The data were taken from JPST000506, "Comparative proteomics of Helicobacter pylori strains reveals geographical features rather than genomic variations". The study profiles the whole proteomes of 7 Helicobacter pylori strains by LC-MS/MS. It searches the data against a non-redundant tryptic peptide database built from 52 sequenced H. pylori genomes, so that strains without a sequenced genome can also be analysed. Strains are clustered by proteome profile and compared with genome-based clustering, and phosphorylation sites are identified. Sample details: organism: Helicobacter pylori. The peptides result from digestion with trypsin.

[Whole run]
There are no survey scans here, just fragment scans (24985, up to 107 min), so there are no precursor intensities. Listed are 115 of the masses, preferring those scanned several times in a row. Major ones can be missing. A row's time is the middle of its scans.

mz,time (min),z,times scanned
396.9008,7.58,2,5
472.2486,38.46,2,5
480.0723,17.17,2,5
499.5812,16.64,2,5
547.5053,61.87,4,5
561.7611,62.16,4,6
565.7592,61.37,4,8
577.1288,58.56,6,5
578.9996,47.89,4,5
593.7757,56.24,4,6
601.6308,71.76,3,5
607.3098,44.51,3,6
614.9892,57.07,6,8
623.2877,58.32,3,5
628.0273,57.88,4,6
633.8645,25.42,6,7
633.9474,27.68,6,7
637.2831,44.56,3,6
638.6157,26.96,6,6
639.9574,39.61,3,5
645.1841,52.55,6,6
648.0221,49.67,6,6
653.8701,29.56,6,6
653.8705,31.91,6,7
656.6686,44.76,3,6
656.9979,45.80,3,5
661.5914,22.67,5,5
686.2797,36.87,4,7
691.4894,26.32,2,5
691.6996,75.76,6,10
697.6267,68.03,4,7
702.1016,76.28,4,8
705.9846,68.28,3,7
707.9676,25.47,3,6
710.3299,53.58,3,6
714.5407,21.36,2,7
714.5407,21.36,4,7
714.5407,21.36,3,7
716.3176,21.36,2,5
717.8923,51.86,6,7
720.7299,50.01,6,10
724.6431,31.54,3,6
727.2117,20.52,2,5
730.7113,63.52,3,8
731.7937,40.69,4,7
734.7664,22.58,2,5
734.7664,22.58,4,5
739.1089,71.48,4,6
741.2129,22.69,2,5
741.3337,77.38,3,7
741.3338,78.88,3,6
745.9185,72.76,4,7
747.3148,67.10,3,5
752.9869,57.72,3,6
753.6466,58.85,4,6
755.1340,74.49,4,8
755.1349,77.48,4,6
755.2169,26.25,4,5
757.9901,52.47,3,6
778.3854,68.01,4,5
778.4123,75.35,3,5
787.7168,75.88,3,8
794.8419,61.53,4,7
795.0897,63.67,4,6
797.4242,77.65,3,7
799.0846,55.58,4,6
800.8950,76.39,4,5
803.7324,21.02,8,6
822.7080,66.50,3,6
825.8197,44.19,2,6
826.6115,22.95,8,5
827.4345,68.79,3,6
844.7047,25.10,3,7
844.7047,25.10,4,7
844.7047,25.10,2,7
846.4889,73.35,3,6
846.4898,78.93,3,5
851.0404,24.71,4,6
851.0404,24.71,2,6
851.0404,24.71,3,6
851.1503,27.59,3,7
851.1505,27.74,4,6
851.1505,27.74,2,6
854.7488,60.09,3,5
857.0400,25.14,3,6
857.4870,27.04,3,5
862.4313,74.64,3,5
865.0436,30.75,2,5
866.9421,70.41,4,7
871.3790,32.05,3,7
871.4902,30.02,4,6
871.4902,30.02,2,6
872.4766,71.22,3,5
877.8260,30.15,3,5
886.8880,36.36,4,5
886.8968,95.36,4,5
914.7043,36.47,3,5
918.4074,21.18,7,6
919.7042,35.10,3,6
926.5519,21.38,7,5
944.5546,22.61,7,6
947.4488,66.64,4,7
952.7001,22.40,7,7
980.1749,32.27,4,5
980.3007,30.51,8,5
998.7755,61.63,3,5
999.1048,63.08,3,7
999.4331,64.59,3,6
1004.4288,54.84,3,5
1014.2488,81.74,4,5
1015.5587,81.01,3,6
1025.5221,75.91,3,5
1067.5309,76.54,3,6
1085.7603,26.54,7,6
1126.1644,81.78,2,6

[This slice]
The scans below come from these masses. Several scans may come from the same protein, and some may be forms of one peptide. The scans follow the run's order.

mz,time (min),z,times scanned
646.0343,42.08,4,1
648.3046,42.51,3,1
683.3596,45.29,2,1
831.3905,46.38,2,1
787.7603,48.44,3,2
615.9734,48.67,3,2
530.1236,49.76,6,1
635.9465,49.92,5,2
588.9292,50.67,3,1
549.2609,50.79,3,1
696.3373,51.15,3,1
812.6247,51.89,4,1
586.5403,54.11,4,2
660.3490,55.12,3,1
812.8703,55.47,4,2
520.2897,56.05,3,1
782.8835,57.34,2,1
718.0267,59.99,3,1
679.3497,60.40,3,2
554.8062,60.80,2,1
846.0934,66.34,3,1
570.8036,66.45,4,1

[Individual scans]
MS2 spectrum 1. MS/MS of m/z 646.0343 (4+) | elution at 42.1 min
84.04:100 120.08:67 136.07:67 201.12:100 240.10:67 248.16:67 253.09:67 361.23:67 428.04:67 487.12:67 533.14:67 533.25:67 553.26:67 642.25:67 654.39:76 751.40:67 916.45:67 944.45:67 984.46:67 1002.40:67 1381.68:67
Candidates: no confident match

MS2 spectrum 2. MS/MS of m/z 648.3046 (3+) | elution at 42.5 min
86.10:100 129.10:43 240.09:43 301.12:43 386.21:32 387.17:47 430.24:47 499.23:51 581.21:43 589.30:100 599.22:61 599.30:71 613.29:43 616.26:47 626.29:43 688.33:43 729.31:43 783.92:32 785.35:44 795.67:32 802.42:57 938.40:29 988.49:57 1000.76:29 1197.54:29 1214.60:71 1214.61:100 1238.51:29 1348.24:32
Candidates:
1) NNSNDALPEWNVQEQGK, probability 0.90
Peak annotations:
86.10 100 imm. L/I
129.10 43 none
240.09 43 none
301.12 43 none
386.21 32 none
387.17 47 none
430.24 47 none
499.23 51 none
581.21 43 none
589.30 100 y5
599.22 61 b6-17
599.30 71 none
613.29 43 none
616.26 47 none
626.29 43 none
688.33 43 none
729.31 43 b7
783.92 32 none
785.35 44 none
795.67 32 none
802.42 57 y7
938.40 29 b9-17
988.49 57 y8
1000.76 29 none
1197.54 29 y10-17
1214.60 71 y10
1214.61 100 none
1238.51 29 b11-17
1348.24 32 none

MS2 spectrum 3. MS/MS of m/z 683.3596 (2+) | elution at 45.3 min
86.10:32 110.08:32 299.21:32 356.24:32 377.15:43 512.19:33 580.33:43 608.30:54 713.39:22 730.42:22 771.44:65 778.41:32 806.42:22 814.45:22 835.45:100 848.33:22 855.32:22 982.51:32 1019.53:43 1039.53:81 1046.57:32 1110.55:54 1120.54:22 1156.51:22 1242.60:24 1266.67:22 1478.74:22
Candidates:
1) VGVAGFGGLGSM[Oxidation]AVK, probability 0.99
Peak annotations:
86.10 32 imm. L/I
110.08 32 none
299.21 32 none
356.24 32 none
377.15 43 none
512.19 33 none
580.33 43 none
608.30 54 y6
713.39 22 none
730.42 22 none
771.44 65 y9-64
778.41 32 y8
806.42 22 none
814.45 22 none
835.45 100 y9
848.33 22 none
855.32 22 none
982.51 32 y10
1019.53 43 none
1039.53 81 y11
1046.57 32 y12-64
1110.55 54 y12
1120.54 22 b13
1156.51 22 none
1242.60 24 none
1266.67 22 y14
1478.74 22 none

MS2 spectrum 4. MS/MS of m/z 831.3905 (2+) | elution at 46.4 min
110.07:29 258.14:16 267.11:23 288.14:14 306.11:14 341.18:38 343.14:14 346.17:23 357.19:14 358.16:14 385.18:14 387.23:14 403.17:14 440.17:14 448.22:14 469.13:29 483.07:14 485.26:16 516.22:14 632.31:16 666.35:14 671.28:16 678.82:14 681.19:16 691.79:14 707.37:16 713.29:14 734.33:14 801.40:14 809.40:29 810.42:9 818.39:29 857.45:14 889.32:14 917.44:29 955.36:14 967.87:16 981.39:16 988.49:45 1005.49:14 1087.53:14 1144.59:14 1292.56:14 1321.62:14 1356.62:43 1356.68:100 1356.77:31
Candidates:
1) M[Oxidation]SAPDGVAVWVNEDR, probability 0.90
Peak annotations:
110.07 29 none
258.14 16 none
267.11 23 none
288.14 14 none
306.11 14 b3
341.18 38 none
343.14 14 none
346.17 23 none
357.19 14 none
358.16 14 none
385.18 14 none
387.23 14 none
403.17 14 b4
440.17 14 none
448.22 14 none
469.13 29 none
483.07 14 none
485.26 16 none
516.22 14 y4-17
632.31 16 y5
666.35 14 none
671.28 16 none
678.82 14 y12(2+)
681.19 16 none
691.79 14 none
707.37 16 none
713.29 14 none
734.33 14 none
801.40 14 none
809.40 29 none
810.42 9 none
818.39 29 y6
857.45 14 none
889.32 14 none
917.44 29 y7
955.36 14 none
967.87 16 none
981.39 16 none
988.49 45 y8
1005.49 14 none
1087.53 14 none
1144.59 14 y10
1292.56 14 none
1321.62 14 none
1356.62 43 none
1356.68 100 y12
1356.77 31 none

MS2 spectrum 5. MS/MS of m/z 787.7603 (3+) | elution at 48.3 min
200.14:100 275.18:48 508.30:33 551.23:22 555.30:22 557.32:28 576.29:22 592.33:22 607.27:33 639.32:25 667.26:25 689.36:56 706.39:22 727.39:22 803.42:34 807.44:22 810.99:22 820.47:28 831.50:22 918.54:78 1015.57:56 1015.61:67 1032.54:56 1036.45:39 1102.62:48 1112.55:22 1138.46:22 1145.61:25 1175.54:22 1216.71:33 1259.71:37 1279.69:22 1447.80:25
Candidates:
1) NITQPHNLNLNSPSSLTALAQK, probability 0.90
Peak annotations:
200.14 100 a2
275.18 48 y2
508.30 33 y10(2+)
551.23 22 none
555.30 22 none
557.32 28 none
576.29 22 PHNLN internal
592.33 22 none
607.27 33 none
639.32 25 none
667.26 25 none
689.36 56 none
706.39 22 none
727.39 22 none
803.42 34 none
807.44 22 none
810.99 22 none
820.47 28 none
831.50 22 y8
918.54 78 y9
1015.57 56 y10
1015.61 67 none
1032.54 56 b9
1036.45 39 none
1102.62 48 y11
1112.55 22 none
1138.46 22 none
1145.61 25 b10
1175.54 22 none
1216.71 33 none
1259.71 37 none
1279.69 22 none
1447.80 25 none

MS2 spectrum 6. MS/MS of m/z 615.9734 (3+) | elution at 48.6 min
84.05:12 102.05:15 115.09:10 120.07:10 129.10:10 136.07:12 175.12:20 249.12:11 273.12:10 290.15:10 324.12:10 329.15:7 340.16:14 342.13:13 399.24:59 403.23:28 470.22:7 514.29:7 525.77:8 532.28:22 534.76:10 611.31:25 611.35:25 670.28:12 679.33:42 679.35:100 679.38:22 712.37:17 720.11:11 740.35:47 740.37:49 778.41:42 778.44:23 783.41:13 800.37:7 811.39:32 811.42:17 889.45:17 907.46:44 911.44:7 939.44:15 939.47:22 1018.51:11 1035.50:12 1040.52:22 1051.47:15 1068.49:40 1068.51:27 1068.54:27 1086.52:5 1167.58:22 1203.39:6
Candidates:
1) RIEPDEAQEVFELDR, probability 0.99
Peak annotations:
84.05 12 none
102.05 15 imm. E
115.09 10 none
120.07 10 none
129.10 10 none
136.07 12 none
175.12 20 y1
249.12 11 none
273.12 10 y2-17
290.15 10 y2
324.12 10 none
329.15 7 none
340.16 14 none
342.13 13 EPD internal
399.24 59 b3
403.23 28 y3
470.22 7 none
514.29 7 none
525.77 8 none
532.28 22 y4
534.76 10 b9(2+)
611.31 25 b5
611.35 25 none
670.28 12 none
679.33 42 y5
679.35 100 none
679.38 22 none
712.37 17 a6
720.11 11 none
740.35 47 b6
740.37 49 none
778.41 42 y6
778.44 23 none
783.41 13 none
800.37 7 none
811.39 32 b7
811.42 17 none
889.45 17 y7-18
907.46 44 y7
911.44 7 none
939.44 15 b8
939.47 22 none
1018.51 11 none
1035.50 12 y8
1040.52 22 none
1051.47 15 b9-17
1068.49 40 b9
1068.51 27 none
1068.54 27 none
1086.52 5 none
1167.58 22 b10
1203.39 6 none

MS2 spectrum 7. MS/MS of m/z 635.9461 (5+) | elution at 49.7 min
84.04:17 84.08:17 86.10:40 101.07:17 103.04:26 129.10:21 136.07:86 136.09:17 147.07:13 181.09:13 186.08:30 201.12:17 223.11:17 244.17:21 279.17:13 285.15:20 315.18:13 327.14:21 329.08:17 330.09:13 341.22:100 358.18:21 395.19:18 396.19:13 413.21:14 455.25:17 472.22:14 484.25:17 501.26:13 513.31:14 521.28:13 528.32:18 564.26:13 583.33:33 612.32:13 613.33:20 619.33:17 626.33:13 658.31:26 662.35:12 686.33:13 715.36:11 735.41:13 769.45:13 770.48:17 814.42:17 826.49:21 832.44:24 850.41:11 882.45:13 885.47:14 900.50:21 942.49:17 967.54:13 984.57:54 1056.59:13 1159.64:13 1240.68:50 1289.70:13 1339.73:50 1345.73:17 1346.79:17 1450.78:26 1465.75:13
Candidates:
1) VVKGEQNAWYLGISYQVGQASQSVKNPPK, probability 0.90
Peak annotations:
84.04 17 imm. E-18
84.08 17 none
86.10 40 imm. L/I
101.07 17 none
103.04 26 none
129.10 21 none
136.07 86 imm. Y
136.09 17 none
147.07 13 none
181.09 13 none
186.08 30 none
201.12 17 none
223.11 17 none
244.17 21 y2
279.17 13 none
285.15 20 none
315.18 13 none
327.14 21 none
329.08 17 none
330.09 13 none
341.22 100 y3
358.18 21 none
395.19 18 none
396.19 13 none
413.21 14 none
455.25 17 none
472.22 14 none
484.25 17 none
501.26 13 none
513.31 14 b5
521.28 13 none
528.32 18 none
564.26 13 none
583.33 33 y11-18(2+)
612.32 13 y12-17(2+)
613.33 20 none
619.33 17 none
626.33 13 none
658.31 26 none
662.35 12 none
686.33 13 none
715.36 11 none
735.41 13 none
769.45 13 y7
770.48 17 none
814.42 17 none
826.49 21 none
832.44 24 none
850.41 11 none
882.45 13 none
885.47 14 none
900.50 21 none
942.49 17 none
967.54 13 y9-17
984.57 54 y9
1056.59 13 none
1159.64 13 none
1240.68 50 y12
1289.70 13 none
1339.73 50 y13
1345.73 17 none
1346.79 17 none
1450.78 26 y14-17
1465.75 13 none

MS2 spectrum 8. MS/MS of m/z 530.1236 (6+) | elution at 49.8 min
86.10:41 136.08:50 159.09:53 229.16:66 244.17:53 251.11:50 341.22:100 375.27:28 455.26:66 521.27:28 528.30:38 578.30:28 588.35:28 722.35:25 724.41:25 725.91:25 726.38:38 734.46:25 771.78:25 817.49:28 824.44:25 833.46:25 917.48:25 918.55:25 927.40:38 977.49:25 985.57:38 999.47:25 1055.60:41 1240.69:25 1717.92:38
Candidates:
1) VVKGEQNAWYLGISYQVGQASQSVKNPPK, probability 0.60
Peak annotations:
86.10 41 none
136.08 50 imm. Y
159.09 53 imm. W
229.16 66 none
244.17 53 y2
251.11 50 none
341.22 100 y3
375.27 28 none
455.26 66 y4
521.27 28 none
528.30 38 y10(2+)
578.30 28 none
588.35 28 none
722.35 25 none
724.41 25 none
725.91 25 none
726.38 38 none
734.46 25 none
771.78 25 none
817.49 28 none
824.44 25 none
833.46 25 none
917.48 25 none
918.55 25 none
927.40 38 none
977.49 25 none
985.57 38 none
999.47 25 none
1055.60 41 y10
1240.69 25 none
1717.92 38 none

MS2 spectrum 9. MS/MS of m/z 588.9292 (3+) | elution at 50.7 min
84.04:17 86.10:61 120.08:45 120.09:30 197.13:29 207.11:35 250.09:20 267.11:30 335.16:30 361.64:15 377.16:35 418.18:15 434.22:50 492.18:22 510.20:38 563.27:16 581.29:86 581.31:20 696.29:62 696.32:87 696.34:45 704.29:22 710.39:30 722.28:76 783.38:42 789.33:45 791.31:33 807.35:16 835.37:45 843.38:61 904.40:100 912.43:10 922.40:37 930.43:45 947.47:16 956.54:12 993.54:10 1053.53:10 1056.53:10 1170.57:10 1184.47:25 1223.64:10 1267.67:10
Candidates:
1) EHQDPDLSFDFVC[Carbamidomethyl]R, probability 0.99
Peak annotations:
84.04 17 none
86.10 61 imm. L/I
120.08 45 none
120.09 30 none
197.13 29 none
207.11 35 none
250.09 20 none
267.11 30 b2
335.16 30 none
361.64 15 b6(2+)
377.16 35 b3-18
418.18 15 none
434.22 50 y3
492.18 22 none
510.20 38 b4
563.27 16 none
581.29 86 y4
581.31 20 none
696.29 62 none
696.32 87 y5
696.34 45 none
704.29 22 none
710.39 30 none
722.28 76 b6
783.38 42 none
789.33 45 none
791.31 33 none
807.35 16 none
835.37 45 b7
843.38 61 y6
904.40 100 none
912.43 10 none
922.40 37 b8
930.43 45 none
947.47 16 none
956.54 12 none
993.54 10 none
1053.53 10 none
1056.53 10 none
1170.57 10 none
1184.47 25 none
1223.64 10 none
1267.67 10 none

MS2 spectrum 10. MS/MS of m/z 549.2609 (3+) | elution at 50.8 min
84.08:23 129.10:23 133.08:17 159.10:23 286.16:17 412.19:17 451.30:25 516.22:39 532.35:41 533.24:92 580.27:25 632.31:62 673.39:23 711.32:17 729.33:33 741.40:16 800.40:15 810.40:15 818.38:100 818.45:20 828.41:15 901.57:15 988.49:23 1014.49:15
Against scan 4, this peptide measures about 16.01 Da lighter. Shared peaks include that scan's y5, y6 and y8.
Candidates:
1) MSAPDGVAVWVNEDR, probability 0.90
Peak annotations:
84.08 23 none
129.10 23 none
133.08 17 none
159.10 23 none
286.16 17 VW internal
412.19 17 none
451.30 25 none
516.22 39 y4-17
532.35 41 none
533.24 92 y4
580.27 25 none
632.31 62 y5
673.39 23 none
711.32 17 b8-18
729.33 33 b8
741.40 16 none
800.40 15 a9
810.40 15 b9-18
818.38 100 y6
818.45 20 none
828.41 15 b9
901.57 15 none
988.49 23 y8
1014.49 15 b10

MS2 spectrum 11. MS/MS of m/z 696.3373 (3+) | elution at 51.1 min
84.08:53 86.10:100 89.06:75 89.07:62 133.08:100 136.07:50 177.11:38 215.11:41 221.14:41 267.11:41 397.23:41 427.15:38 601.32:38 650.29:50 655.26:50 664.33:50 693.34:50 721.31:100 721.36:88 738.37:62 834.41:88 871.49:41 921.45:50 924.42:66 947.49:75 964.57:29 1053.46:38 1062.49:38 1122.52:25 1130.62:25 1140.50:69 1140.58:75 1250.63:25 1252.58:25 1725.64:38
Candidates:
1) RNDTYALISEDAEEVYAK, probability 0.90
Peak annotations:
84.08 53 none
86.10 100 imm. L/I
89.06 75 none
89.07 62 none
133.08 100 none
136.07 50 imm. Y
177.11 38 none
215.11 41 none
221.14 41 none
267.11 41 none
397.23 41 none
427.15 38 none
601.32 38 none
650.29 50 b5
655.26 50 none
664.33 50 none
693.34 50 none
721.31 100 b6
721.36 88 none
738.37 62 y6
834.41 88 b7
871.49 41 none
921.45 50 none
924.42 66 y8
947.49 75 b8
964.57 29 none
1053.46 38 y9
1062.49 38 none
1122.52 25 none
1130.62 25 none
1140.50 69 y10
1140.58 75 none
1250.63 25 none
1252.58 25 none
1725.64 38 none

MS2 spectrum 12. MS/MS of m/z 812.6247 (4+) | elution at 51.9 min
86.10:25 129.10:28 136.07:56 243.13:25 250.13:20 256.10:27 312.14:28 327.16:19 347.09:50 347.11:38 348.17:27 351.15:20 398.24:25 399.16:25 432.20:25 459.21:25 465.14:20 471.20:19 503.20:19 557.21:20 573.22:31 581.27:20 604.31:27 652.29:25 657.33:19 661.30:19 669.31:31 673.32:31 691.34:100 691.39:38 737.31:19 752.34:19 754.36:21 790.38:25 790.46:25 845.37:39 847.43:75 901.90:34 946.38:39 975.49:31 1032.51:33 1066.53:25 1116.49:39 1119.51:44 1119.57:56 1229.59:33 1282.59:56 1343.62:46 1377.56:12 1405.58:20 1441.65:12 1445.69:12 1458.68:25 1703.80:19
Candidates:
1) AC[Carbamidomethyl]DLNYSNGC[Carbamidomethyl]HLLGNLYYSGQGVSQNTNK, probability 0.90
Peak annotations:
86.10 25 imm. L/I
129.10 28 none
136.07 56 none
243.13 25 none
250.13 20 none
256.10 27 none
312.14 28 none
327.16 19 none
347.09 50 none
347.11 38 none
348.17 27 none
351.15 20 none
398.24 25 LLGN internal
399.16 25 none
432.20 25 none
459.21 25 none
465.14 20 none
471.20 19 none
503.20 19 C[Carbamidomethyl]DLN internal
557.21 20 b5-17
573.22 31 none
581.27 20 none
604.31 27 y5
652.29 25 none
657.33 19 none
661.30 19 none
669.31 31 none
673.32 31 y6-18
691.34 100 y6
691.39 38 none
737.31 19 b6
752.34 19 none
754.36 21 none
790.38 25 none
790.46 25 none
845.37 39 b15(2+)
847.43 75 y8
901.90 34 b16(2+)
946.38 39 none
975.49 31 y9
1032.51 33 y10
1066.53 25 none
1116.49 39 none
1119.51 44 none
1119.57 56 y11
1229.59 33 none
1282.59 56 y12
1343.62 46 none
1377.56 12 none
1405.58 20 b12
1441.65 12 none
1445.69 12 y13
1458.68 25 none
1703.80 19 none

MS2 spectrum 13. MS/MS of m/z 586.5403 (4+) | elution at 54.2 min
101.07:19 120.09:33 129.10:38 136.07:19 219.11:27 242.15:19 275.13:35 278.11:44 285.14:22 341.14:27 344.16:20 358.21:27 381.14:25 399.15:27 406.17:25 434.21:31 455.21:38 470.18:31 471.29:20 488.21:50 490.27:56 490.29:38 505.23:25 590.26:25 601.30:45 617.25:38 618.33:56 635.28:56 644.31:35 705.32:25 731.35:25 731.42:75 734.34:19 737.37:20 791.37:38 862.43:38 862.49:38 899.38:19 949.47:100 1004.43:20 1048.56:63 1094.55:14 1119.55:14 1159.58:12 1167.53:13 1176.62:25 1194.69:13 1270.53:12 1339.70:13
Candidates:
1) EESAAFVGVNYQVSMIQNQTK, probability 0.99
Peak annotations:
101.07 19 imm. Q
120.09 33 none
129.10 38 none
136.07 19 imm. Y
219.11 27 none
242.15 19 IQ internal
275.13 35 none
278.11 44 none
285.14 22 none
341.14 27 none
344.16 20 none
358.21 27 y3-18
381.14 25 none
399.15 27 b4-18
406.17 25 NYQ internal
434.21 31 GVNY internal
455.21 38 none
470.18 31 b5-18
471.29 20 none
488.21 50 b5
490.27 56 y4
490.29 38 none
505.23 25 none
590.26 25 none
601.30 45 y5-17
617.25 38 b6-18
618.33 56 y5
635.28 56 b6
644.31 35 none
705.32 25 none
731.35 25 none
731.42 75 y6
734.34 19 b7
737.37 20 none
791.37 38 b8
862.43 38 y7
862.49 38 none
899.38 19 none
949.47 100 y8
1004.43 20 none
1048.56 63 y9
1094.55 14 none
1119.55 14 none
1159.58 12 y10-17
1167.53 13 b11
1176.62 25 y10
1194.69 13 none
1270.53 12 none
1339.70 13 y11

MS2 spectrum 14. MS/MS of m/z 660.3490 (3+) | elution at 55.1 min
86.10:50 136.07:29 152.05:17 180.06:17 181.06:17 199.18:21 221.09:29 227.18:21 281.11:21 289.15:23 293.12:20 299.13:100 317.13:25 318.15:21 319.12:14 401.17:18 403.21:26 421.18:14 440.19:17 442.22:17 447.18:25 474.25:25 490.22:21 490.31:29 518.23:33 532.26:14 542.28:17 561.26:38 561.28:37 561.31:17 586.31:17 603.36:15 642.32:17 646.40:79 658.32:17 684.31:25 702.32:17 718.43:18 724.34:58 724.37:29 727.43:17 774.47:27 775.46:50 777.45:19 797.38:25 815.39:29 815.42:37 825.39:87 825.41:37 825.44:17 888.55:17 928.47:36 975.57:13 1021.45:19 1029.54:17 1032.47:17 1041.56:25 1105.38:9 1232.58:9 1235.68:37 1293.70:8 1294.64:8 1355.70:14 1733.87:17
Candidates:
1) LIPGYEAPSILTYSANNR, probability 0.90
Peak annotations:
86.10 50 imm. L/I
136.07 29 none
152.05 17 none
180.06 17 none
181.06 17 none
199.18 21 none
221.09 29 none
227.18 21 b2
281.11 21 none
289.15 23 none
293.12 20 none
299.13 100 none
317.13 25 none
318.15 21 none
319.12 14 none
401.17 18 none
403.21 26 y3
421.18 14 none
440.19 17 none
442.22 17 none
447.18 25 none
474.25 25 y4
490.22 21 none
490.31 29 none
518.23 33 none
532.26 14 none
542.28 17 none
561.26 38 none
561.28 37 y5
561.31 17 none
586.31 17 none
603.36 15 none
642.32 17 none
646.40 79 none
658.32 17 none
684.31 25 none
702.32 17 none
718.43 18 none
724.34 58 y6
724.37 29 none
727.43 17 none
774.47 27 none
775.46 50 none
777.45 19 none
797.38 25 none
815.39 29 none
815.42 37 none
825.39 87 y7
825.41 37 none
825.44 17 none
888.55 17 none
928.47 36 b9
975.57 13 none
1021.45 19 none
1029.54 17 none
1032.47 17 none
1041.56 25 b10
1105.38 9 none
1232.58 9 none
1235.68 37 none
1293.70 8 none
1294.64 8 none
1355.70 14 none
1733.87 17 none

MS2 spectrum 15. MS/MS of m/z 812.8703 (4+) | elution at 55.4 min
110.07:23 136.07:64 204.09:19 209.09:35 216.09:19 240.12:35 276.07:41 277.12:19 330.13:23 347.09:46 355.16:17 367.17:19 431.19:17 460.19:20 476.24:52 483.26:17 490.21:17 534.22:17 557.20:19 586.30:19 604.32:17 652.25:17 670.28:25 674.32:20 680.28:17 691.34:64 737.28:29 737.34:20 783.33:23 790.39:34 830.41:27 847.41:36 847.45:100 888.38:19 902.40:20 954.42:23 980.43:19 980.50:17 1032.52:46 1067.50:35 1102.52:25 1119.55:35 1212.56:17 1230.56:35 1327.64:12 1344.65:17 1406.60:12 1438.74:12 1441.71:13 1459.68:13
Candidates:
1) AC[Carbamidomethyl]DLDYSNGC[Carbamidomethyl]HLLGNLYYSGQGVSQNTNK, probability 0.90
Peak annotations:
110.07 23 imm. H
136.07 64 imm. Y
204.09 19 none
209.09 35 none
216.09 19 none
240.12 35 none
276.07 41 none
277.12 19 none
330.13 23 none
347.09 46 none
355.16 17 none
367.17 19 none
431.19 17 none
460.19 20 b4
476.24 52 y4
483.26 17 none
490.21 17 none
534.22 17 none
557.20 19 b5-18
586.30 19 y5-18
604.32 17 none
652.25 17 none
670.28 25 none
674.32 20 y6-17
680.28 17 none
691.34 64 y6
737.28 29 none
737.34 20 none
783.33 23 none
790.39 34 y7
830.41 27 y8-17
847.41 36 none
847.45 100 none
888.38 19 none
902.40 20 b16(2+)
954.42 23 none
980.43 19 none
980.50 17 none
1032.52 46 y10
1067.50 35 none
1102.52 25 y11-17
1119.55 35 y11
1212.56 17 y22(2+)
1230.56 35 none
1327.64 12 none
1344.65 17 none
1406.60 12 none
1438.74 12 none
1441.71 13 none
1459.68 13 none

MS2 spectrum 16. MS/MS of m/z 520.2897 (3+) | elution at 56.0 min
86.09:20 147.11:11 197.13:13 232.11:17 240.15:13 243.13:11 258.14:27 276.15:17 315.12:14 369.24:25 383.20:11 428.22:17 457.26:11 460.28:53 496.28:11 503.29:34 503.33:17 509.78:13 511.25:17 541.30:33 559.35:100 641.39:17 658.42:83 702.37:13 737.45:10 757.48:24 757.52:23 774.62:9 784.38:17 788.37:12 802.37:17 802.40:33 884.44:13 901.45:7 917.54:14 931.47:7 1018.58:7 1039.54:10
Candidates:
1) IGQEITC[Carbamidomethyl]VVVAIEK, probability 0.99
Peak annotations:
86.09 20 none
147.11 11 y1
197.13 13 none
232.11 17 none
240.15 13 none
243.13 11 EI internal
258.14 27 none
276.15 17 y2
315.12 14 none
369.24 25 none
383.20 11 none
428.22 17 b4
457.26 11 none
460.28 53 y4
496.28 11 none
503.29 34 none
503.33 17 none
509.78 13 y9(2+)
511.25 17 none
541.30 33 b5
559.35 100 y5
641.39 17 y6-17
658.42 83 y6
702.37 13 none
737.45 10 none
757.48 24 y7
757.52 23 none
774.62 9 none
784.38 17 b7-18
788.37 12 none
802.37 17 b7
802.40 33 none
884.44 13 none
901.45 7 b8
917.54 14 none
931.47 7 none
1018.58 7 none
1039.54 10 none

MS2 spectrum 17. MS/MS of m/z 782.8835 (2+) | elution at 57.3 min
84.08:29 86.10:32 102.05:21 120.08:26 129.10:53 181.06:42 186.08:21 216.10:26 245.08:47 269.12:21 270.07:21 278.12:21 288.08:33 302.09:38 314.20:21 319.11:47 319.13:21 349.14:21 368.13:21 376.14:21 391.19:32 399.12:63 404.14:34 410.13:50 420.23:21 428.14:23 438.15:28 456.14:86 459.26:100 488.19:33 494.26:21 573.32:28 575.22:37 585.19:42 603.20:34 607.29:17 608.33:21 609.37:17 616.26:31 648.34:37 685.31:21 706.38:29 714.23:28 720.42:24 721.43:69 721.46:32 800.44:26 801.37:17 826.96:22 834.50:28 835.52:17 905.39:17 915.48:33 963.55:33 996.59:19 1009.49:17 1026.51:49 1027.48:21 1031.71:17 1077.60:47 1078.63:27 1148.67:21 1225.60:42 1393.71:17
Candidates:
1) DGDEANEIIYNLAK, probability 0.90
Peak annotations:
84.08 29 none
86.10 32 imm. L/I
102.05 21 imm. E
120.08 26 none
129.10 53 y1-18
181.06 42 none
186.08 21 none
216.10 26 none
245.08 47 none
269.12 21 none
270.07 21 b3-18
278.12 21 none
288.08 33 b3
302.09 38 none
314.20 21 y3-17
319.11 47 none
319.13 21 none
349.14 21 none
368.13 21 none
376.14 21 none
391.19 32 none
399.12 63 b4-18
404.14 34 none
410.13 50 none
420.23 21 none
428.14 23 none
438.15 28 none
456.14 86 none
459.26 100 none
488.19 33 none
494.26 21 none
573.32 28 none
575.22 37 none
585.19 42 none
603.20 34 none
607.29 17 none
608.33 21 y5
609.37 17 none
616.26 31 none
648.34 37 none
685.31 21 none
706.38 29 none
714.23 28 b7-17
720.42 24 none
721.43 69 y6
721.46 32 none
800.44 26 none
801.37 17 none
826.96 22 none
834.50 28 y7
835.52 17 none
905.39 17 none
915.48 33 none
963.55 33 y8
996.59 19 none
1009.49 17 none
1026.51 49 none
1027.48 21 none
1031.71 17 none
1077.60 47 y9
1078.63 27 none
1148.67 21 none
1225.60 42 none
1393.71 17 none

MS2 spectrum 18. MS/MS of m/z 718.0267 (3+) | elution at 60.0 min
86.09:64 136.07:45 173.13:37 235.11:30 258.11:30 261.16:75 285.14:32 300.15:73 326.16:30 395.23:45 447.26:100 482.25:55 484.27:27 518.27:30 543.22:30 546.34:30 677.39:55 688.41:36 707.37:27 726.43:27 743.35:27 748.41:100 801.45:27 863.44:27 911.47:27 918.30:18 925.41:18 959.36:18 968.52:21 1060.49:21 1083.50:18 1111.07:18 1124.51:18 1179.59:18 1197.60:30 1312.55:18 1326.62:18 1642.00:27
Candidates:
1) EGLIVSINENDGYAMVSVGGK, probability 0.90
Peak annotations:
86.09 64 none
136.07 45 imm. Y
173.13 37 none
235.11 30 none
258.11 30 none
261.16 75 y3
285.14 32 none
300.15 73 b3
326.16 30 none
395.23 45 b4-18
447.26 100 y5
482.25 55 none
484.27 27 none
518.27 30 none
543.22 30 none
546.34 30 y6
677.39 55 y7
688.41 36 none
707.37 27 none
726.43 27 none
743.35 27 none
748.41 100 y8
801.45 27 none
863.44 27 none
911.47 27 y9
918.30 18 none
925.41 18 none
959.36 18 none
968.52 21 y10
1060.49 21 none
1083.50 18 y11
1111.07 18 none
1124.51 18 none
1179.59 18 none
1197.60 30 none
1312.55 18 none
1326.62 18 y13
1642.00 27 none

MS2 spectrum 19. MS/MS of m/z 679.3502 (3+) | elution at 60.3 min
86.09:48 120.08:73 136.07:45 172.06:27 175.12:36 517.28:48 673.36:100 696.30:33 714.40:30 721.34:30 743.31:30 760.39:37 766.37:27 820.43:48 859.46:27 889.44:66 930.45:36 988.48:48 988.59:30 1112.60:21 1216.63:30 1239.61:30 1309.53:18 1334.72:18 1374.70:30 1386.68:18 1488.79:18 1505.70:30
Candidates:
1) FFSAHGIEVVEFGVINDR, probability 0.90
Peak annotations:
86.09 48 imm. L/I
120.08 73 none
136.07 45 none
172.06 27 none
175.12 36 y1
517.28 48 y4
673.36 100 y6
696.30 33 none
714.40 30 none
721.34 30 none
743.31 30 none
760.39 37 b7
766.37 27 none
820.43 48 y7
859.46 27 none
889.44 66 b8
930.45 36 none
988.48 48 b9
988.59 30 none
1112.60 21 none
1216.63 30 none
1239.61 30 none
1309.53 18 none
1334.72 18 none
1374.70 30 none
1386.68 18 none
1488.79 18 none
1505.70 30 none

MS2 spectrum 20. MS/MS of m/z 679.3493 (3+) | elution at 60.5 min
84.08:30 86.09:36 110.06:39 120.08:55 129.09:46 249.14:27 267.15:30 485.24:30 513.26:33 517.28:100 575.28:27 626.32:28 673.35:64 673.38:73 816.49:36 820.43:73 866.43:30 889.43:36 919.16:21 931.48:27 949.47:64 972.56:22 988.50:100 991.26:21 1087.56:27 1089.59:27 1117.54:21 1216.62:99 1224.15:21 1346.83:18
Same precursor as scan 19 and at about the same time. Shared peaks include scan 19's b8, b9, y4, y6 and y7.
Candidates:
1) FFSAHGIEVVEFGVINDR, probability 0.90
Peak annotations:
84.08 30 none
86.09 36 imm. L/I
110.06 39 none
120.08 55 none
129.09 46 none
249.14 27 none
267.15 30 a2
485.24 30 none
513.26 33 none
517.28 100 y4
575.28 27 none
626.32 28 none
673.35 64 y6
673.38 73 none
816.49 36 none
820.43 73 y7
866.43 30 none
889.43 36 b8
919.16 21 none
931.48 27 y8-18
949.47 64 y8
972.56 22 none
988.50 100 b9
991.26 21 none
1087.56 27 b10
1089.59 27 none
1117.54 21 none
1216.62 99 b11
1224.15 21 none
1346.83 18 none

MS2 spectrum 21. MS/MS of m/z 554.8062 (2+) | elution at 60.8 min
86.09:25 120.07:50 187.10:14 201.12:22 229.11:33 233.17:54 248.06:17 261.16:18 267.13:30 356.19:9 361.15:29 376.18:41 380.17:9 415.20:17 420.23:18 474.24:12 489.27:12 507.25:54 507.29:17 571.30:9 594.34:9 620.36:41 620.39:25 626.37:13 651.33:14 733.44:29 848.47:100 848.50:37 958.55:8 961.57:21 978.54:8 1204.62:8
Candidates:
1) FLDIISC[Carbamidomethyl]LK, probability 0.95
Peak annotations:
86.09 25 none
120.07 50 none
187.10 14 none
201.12 22 none
229.11 33 none
233.17 54 a2
248.06 17 none
261.16 18 b2
267.13 30 none
356.19 9 none
361.15 29 none
376.18 41 b3
380.17 9 none
415.20 17 none
420.23 18 y3
474.24 12 IISC[Carbamidomethyl] internal
489.27 12 b4
507.25 54 none
507.29 17 none
571.30 9 none
594.34 9 none
620.36 41 y5
620.39 25 none
626.37 13 none
651.33 14 none
733.44 29 y6
848.47 100 y7
848.50 37 none
958.55 8 none
961.57 21 none
978.54 8 none
1204.62 8 none

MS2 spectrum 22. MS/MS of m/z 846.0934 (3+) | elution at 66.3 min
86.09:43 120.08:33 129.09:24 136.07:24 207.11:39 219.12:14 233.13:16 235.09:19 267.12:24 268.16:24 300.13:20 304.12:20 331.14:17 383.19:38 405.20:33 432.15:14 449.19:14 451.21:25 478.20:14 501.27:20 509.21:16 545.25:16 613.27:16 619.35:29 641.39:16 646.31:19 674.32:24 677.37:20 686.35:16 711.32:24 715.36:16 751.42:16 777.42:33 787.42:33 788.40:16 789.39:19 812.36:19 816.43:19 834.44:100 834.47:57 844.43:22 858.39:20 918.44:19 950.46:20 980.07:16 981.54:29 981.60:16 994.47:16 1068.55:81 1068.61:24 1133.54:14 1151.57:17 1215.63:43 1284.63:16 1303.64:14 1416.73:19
Candidates:
1) GIPVGESGFIYNSFSFGGTTLTER, probability 0.90
Peak annotations:
86.09 43 none
120.08 33 imm. F
129.09 24 none
136.07 24 none
207.11 39 none
219.12 14 none
233.13 16 none
235.09 19 none
267.12 24 none
268.16 24 b3
300.13 20 none
304.12 20 none
331.14 17 none
383.19 38 none
405.20 33 none
432.15 14 none
449.19 14 none
451.21 25 none
478.20 14 none
501.27 20 y4-17
509.21 16 none
545.25 16 none
613.27 16 none
619.35 29 y5
641.39 16 none
646.31 19 none
674.32 24 none
677.37 20 none
686.35 16 none
711.32 24 none
715.36 16 none
751.42 16 none
777.42 33 y7
787.42 33 none
788.40 16 none
789.39 19 y22(3+)
812.36 19 none
816.43 19 y8-18
834.44 100 y8
834.47 57 none
844.43 22 b9
858.39 20 none
918.44 19 none
950.46 20 none
980.07 16 none
981.54 29 none
981.60 16 none
994.47 16 none
1068.55 81 y10
1068.61 24 none
1133.54 14 none
1151.57 17 none
1215.63 43 y11
1284.63 16 y12-18
1303.64 14 b13-18
1416.73 19 none

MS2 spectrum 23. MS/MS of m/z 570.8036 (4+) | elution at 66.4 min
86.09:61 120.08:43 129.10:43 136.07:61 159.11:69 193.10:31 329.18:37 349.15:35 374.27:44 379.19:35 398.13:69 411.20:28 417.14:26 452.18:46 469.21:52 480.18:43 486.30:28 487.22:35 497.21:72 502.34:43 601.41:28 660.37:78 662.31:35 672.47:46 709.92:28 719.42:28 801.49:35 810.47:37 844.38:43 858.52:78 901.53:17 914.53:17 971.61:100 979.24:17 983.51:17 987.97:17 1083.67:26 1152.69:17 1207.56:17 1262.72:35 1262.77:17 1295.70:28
Candidates:
1) EDNGVFLSVGYQIGEAVQKVK, probability 0.90
Peak annotations:
86.09 61 none
120.08 43 none
129.10 43 none
136.07 61 none
159.11 69 none
193.10 31 none
329.18 37 none
349.15 35 none
374.27 44 y3
379.19 35 none
398.13 69 b4-18
411.20 28 none
417.14 26 none
452.18 46 none
469.21 52 none
480.18 43 none
486.30 28 y9(2+)
487.22 35 none
497.21 72 b5-18
502.34 43 y4
601.41 28 y5
660.37 78 y12(2+)
662.31 35 none
672.47 46 none
709.92 28 y13(2+)
719.42 28 none
801.49 35 y7
810.47 37 none
844.38 43 b8-18
858.52 78 y8
901.53 17 none
914.53 17 none
971.61 100 y9
979.24 17 none
983.51 17 none
987.97 17 none
1083.67 26 none
1152.69 17 none
1207.56 17 none
1262.72 35 y11
1262.77 17 none
1295.70 28 none

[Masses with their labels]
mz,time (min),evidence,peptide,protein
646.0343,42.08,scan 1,unknown,-
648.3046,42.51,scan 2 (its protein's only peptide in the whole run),NNSNDALPEWNVQEQGK,GIY-YIG nuclease family protein (A0AB37UY34) (rests on one peptide)
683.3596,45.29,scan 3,VGVAGFGGLGSM[Oxidation]AVK,NAD(P)-dependent alcohol dehydrogenase (A0AAE7DUW1)
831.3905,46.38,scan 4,M[Oxidation]SAPDGVAVWVNEDR,4Fe-4S dicluster domain-containing protein (A0A438PWP9)
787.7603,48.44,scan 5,NITQPHNLNLNSPSSLTALAQK,a variant or close relative of Outer membrane protein (A0AAC8N2Y4)
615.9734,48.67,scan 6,RIEPDEAQEVFELDR,frdB
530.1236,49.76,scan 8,VVKGEQNAWYLGISYQVGQASQSVKNPPK (uncertain),"a variant or close relative of Outer membrane protein (A0ABD4B4A8), if the peptide is right"
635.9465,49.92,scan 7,VVKGEQNAWYLGISYQVGQASQSVKNPPK,a variant or close relative of Outer membrane protein (A0ABD4B4A8)
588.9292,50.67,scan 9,EHQDPDLSFDFVC[Carbamidomethyl]R,frdB
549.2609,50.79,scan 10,MSAPDGVAVWVNEDR,4Fe-4S dicluster domain-containing protein (A0A438PWP9)
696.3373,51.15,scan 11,RNDTYALISEDAEEVYAK,a variant or close relative of mqo
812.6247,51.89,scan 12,AC[Carbamidomethyl]DLNYSNGC[Carbamidomethyl]HLLGNLYYSGQGVSQNTNK,hcpC
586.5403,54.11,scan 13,EESAAFVGVNYQVSMIQNQTK,Outer membrane protein (A0A7K1NZJ8)
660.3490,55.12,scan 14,LIPGYEAPSILTYSANNR,glnA
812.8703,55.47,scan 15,AC[Carbamidomethyl]DLDYSNGC[Carbamidomethyl]HLLGNLYYSGQGVSQNTNK,hcpC (or a close relative)
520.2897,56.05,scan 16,IGQEITC[Carbamidomethyl]VVVAIEK,rpsA
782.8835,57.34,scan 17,DGDEANEIIYNLAK,Iron-sulfur cluster-binding protein (A0A438W3E0)
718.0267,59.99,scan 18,EGLIVSINENDGYAMVSVGGK,a variant or close relative of rpsA
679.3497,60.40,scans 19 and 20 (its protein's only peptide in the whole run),FFSAHGIEVVEFGVINDR,dapE (rests on one peptide)
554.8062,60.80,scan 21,FLDIISC[Carbamidomethyl]LK,Beta sliding clamp (A0AB37UY41)
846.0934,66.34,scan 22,GIPVGESGFIYNSFSFGGTTLTER,Outer membrane protein (A0A7K1NZJ8)
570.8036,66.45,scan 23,EDNGVFLSVGYQIGEAVQKVK,Outer membrane protein (A0AAC8N2Y4)

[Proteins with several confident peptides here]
- Scans 5 and 23: 2 peptides of Outer membrane protein (C2842_06075, A0AAC8N2Y4) or of its close relatives.
- Scans 6 and 9: 2 peptides of Fumarate reductase iron-sulfur subunit (frdB, A0A0B2EXE0). These scans cover residues 48-61 and 139-153 of its 245 residues.
- Scans 12 and 15: 2 peptides of Putative beta-lactamase HcpC (hcpC, O25728). These scans cover residues 91-119 of its 290 residues. 1 of the peptides could also come from a close relative.
- Scans 13 and 22: 2 peptides of Outer membrane protein (F7218_03110, A0A7K1NZJ8). These scans cover residues 18-38 and 95-118 of its 248 residues.
- Scans 16 and 18: 2 peptides of Small ribosomal subunit protein bS1 (rpsA, P56008) or of its close relatives.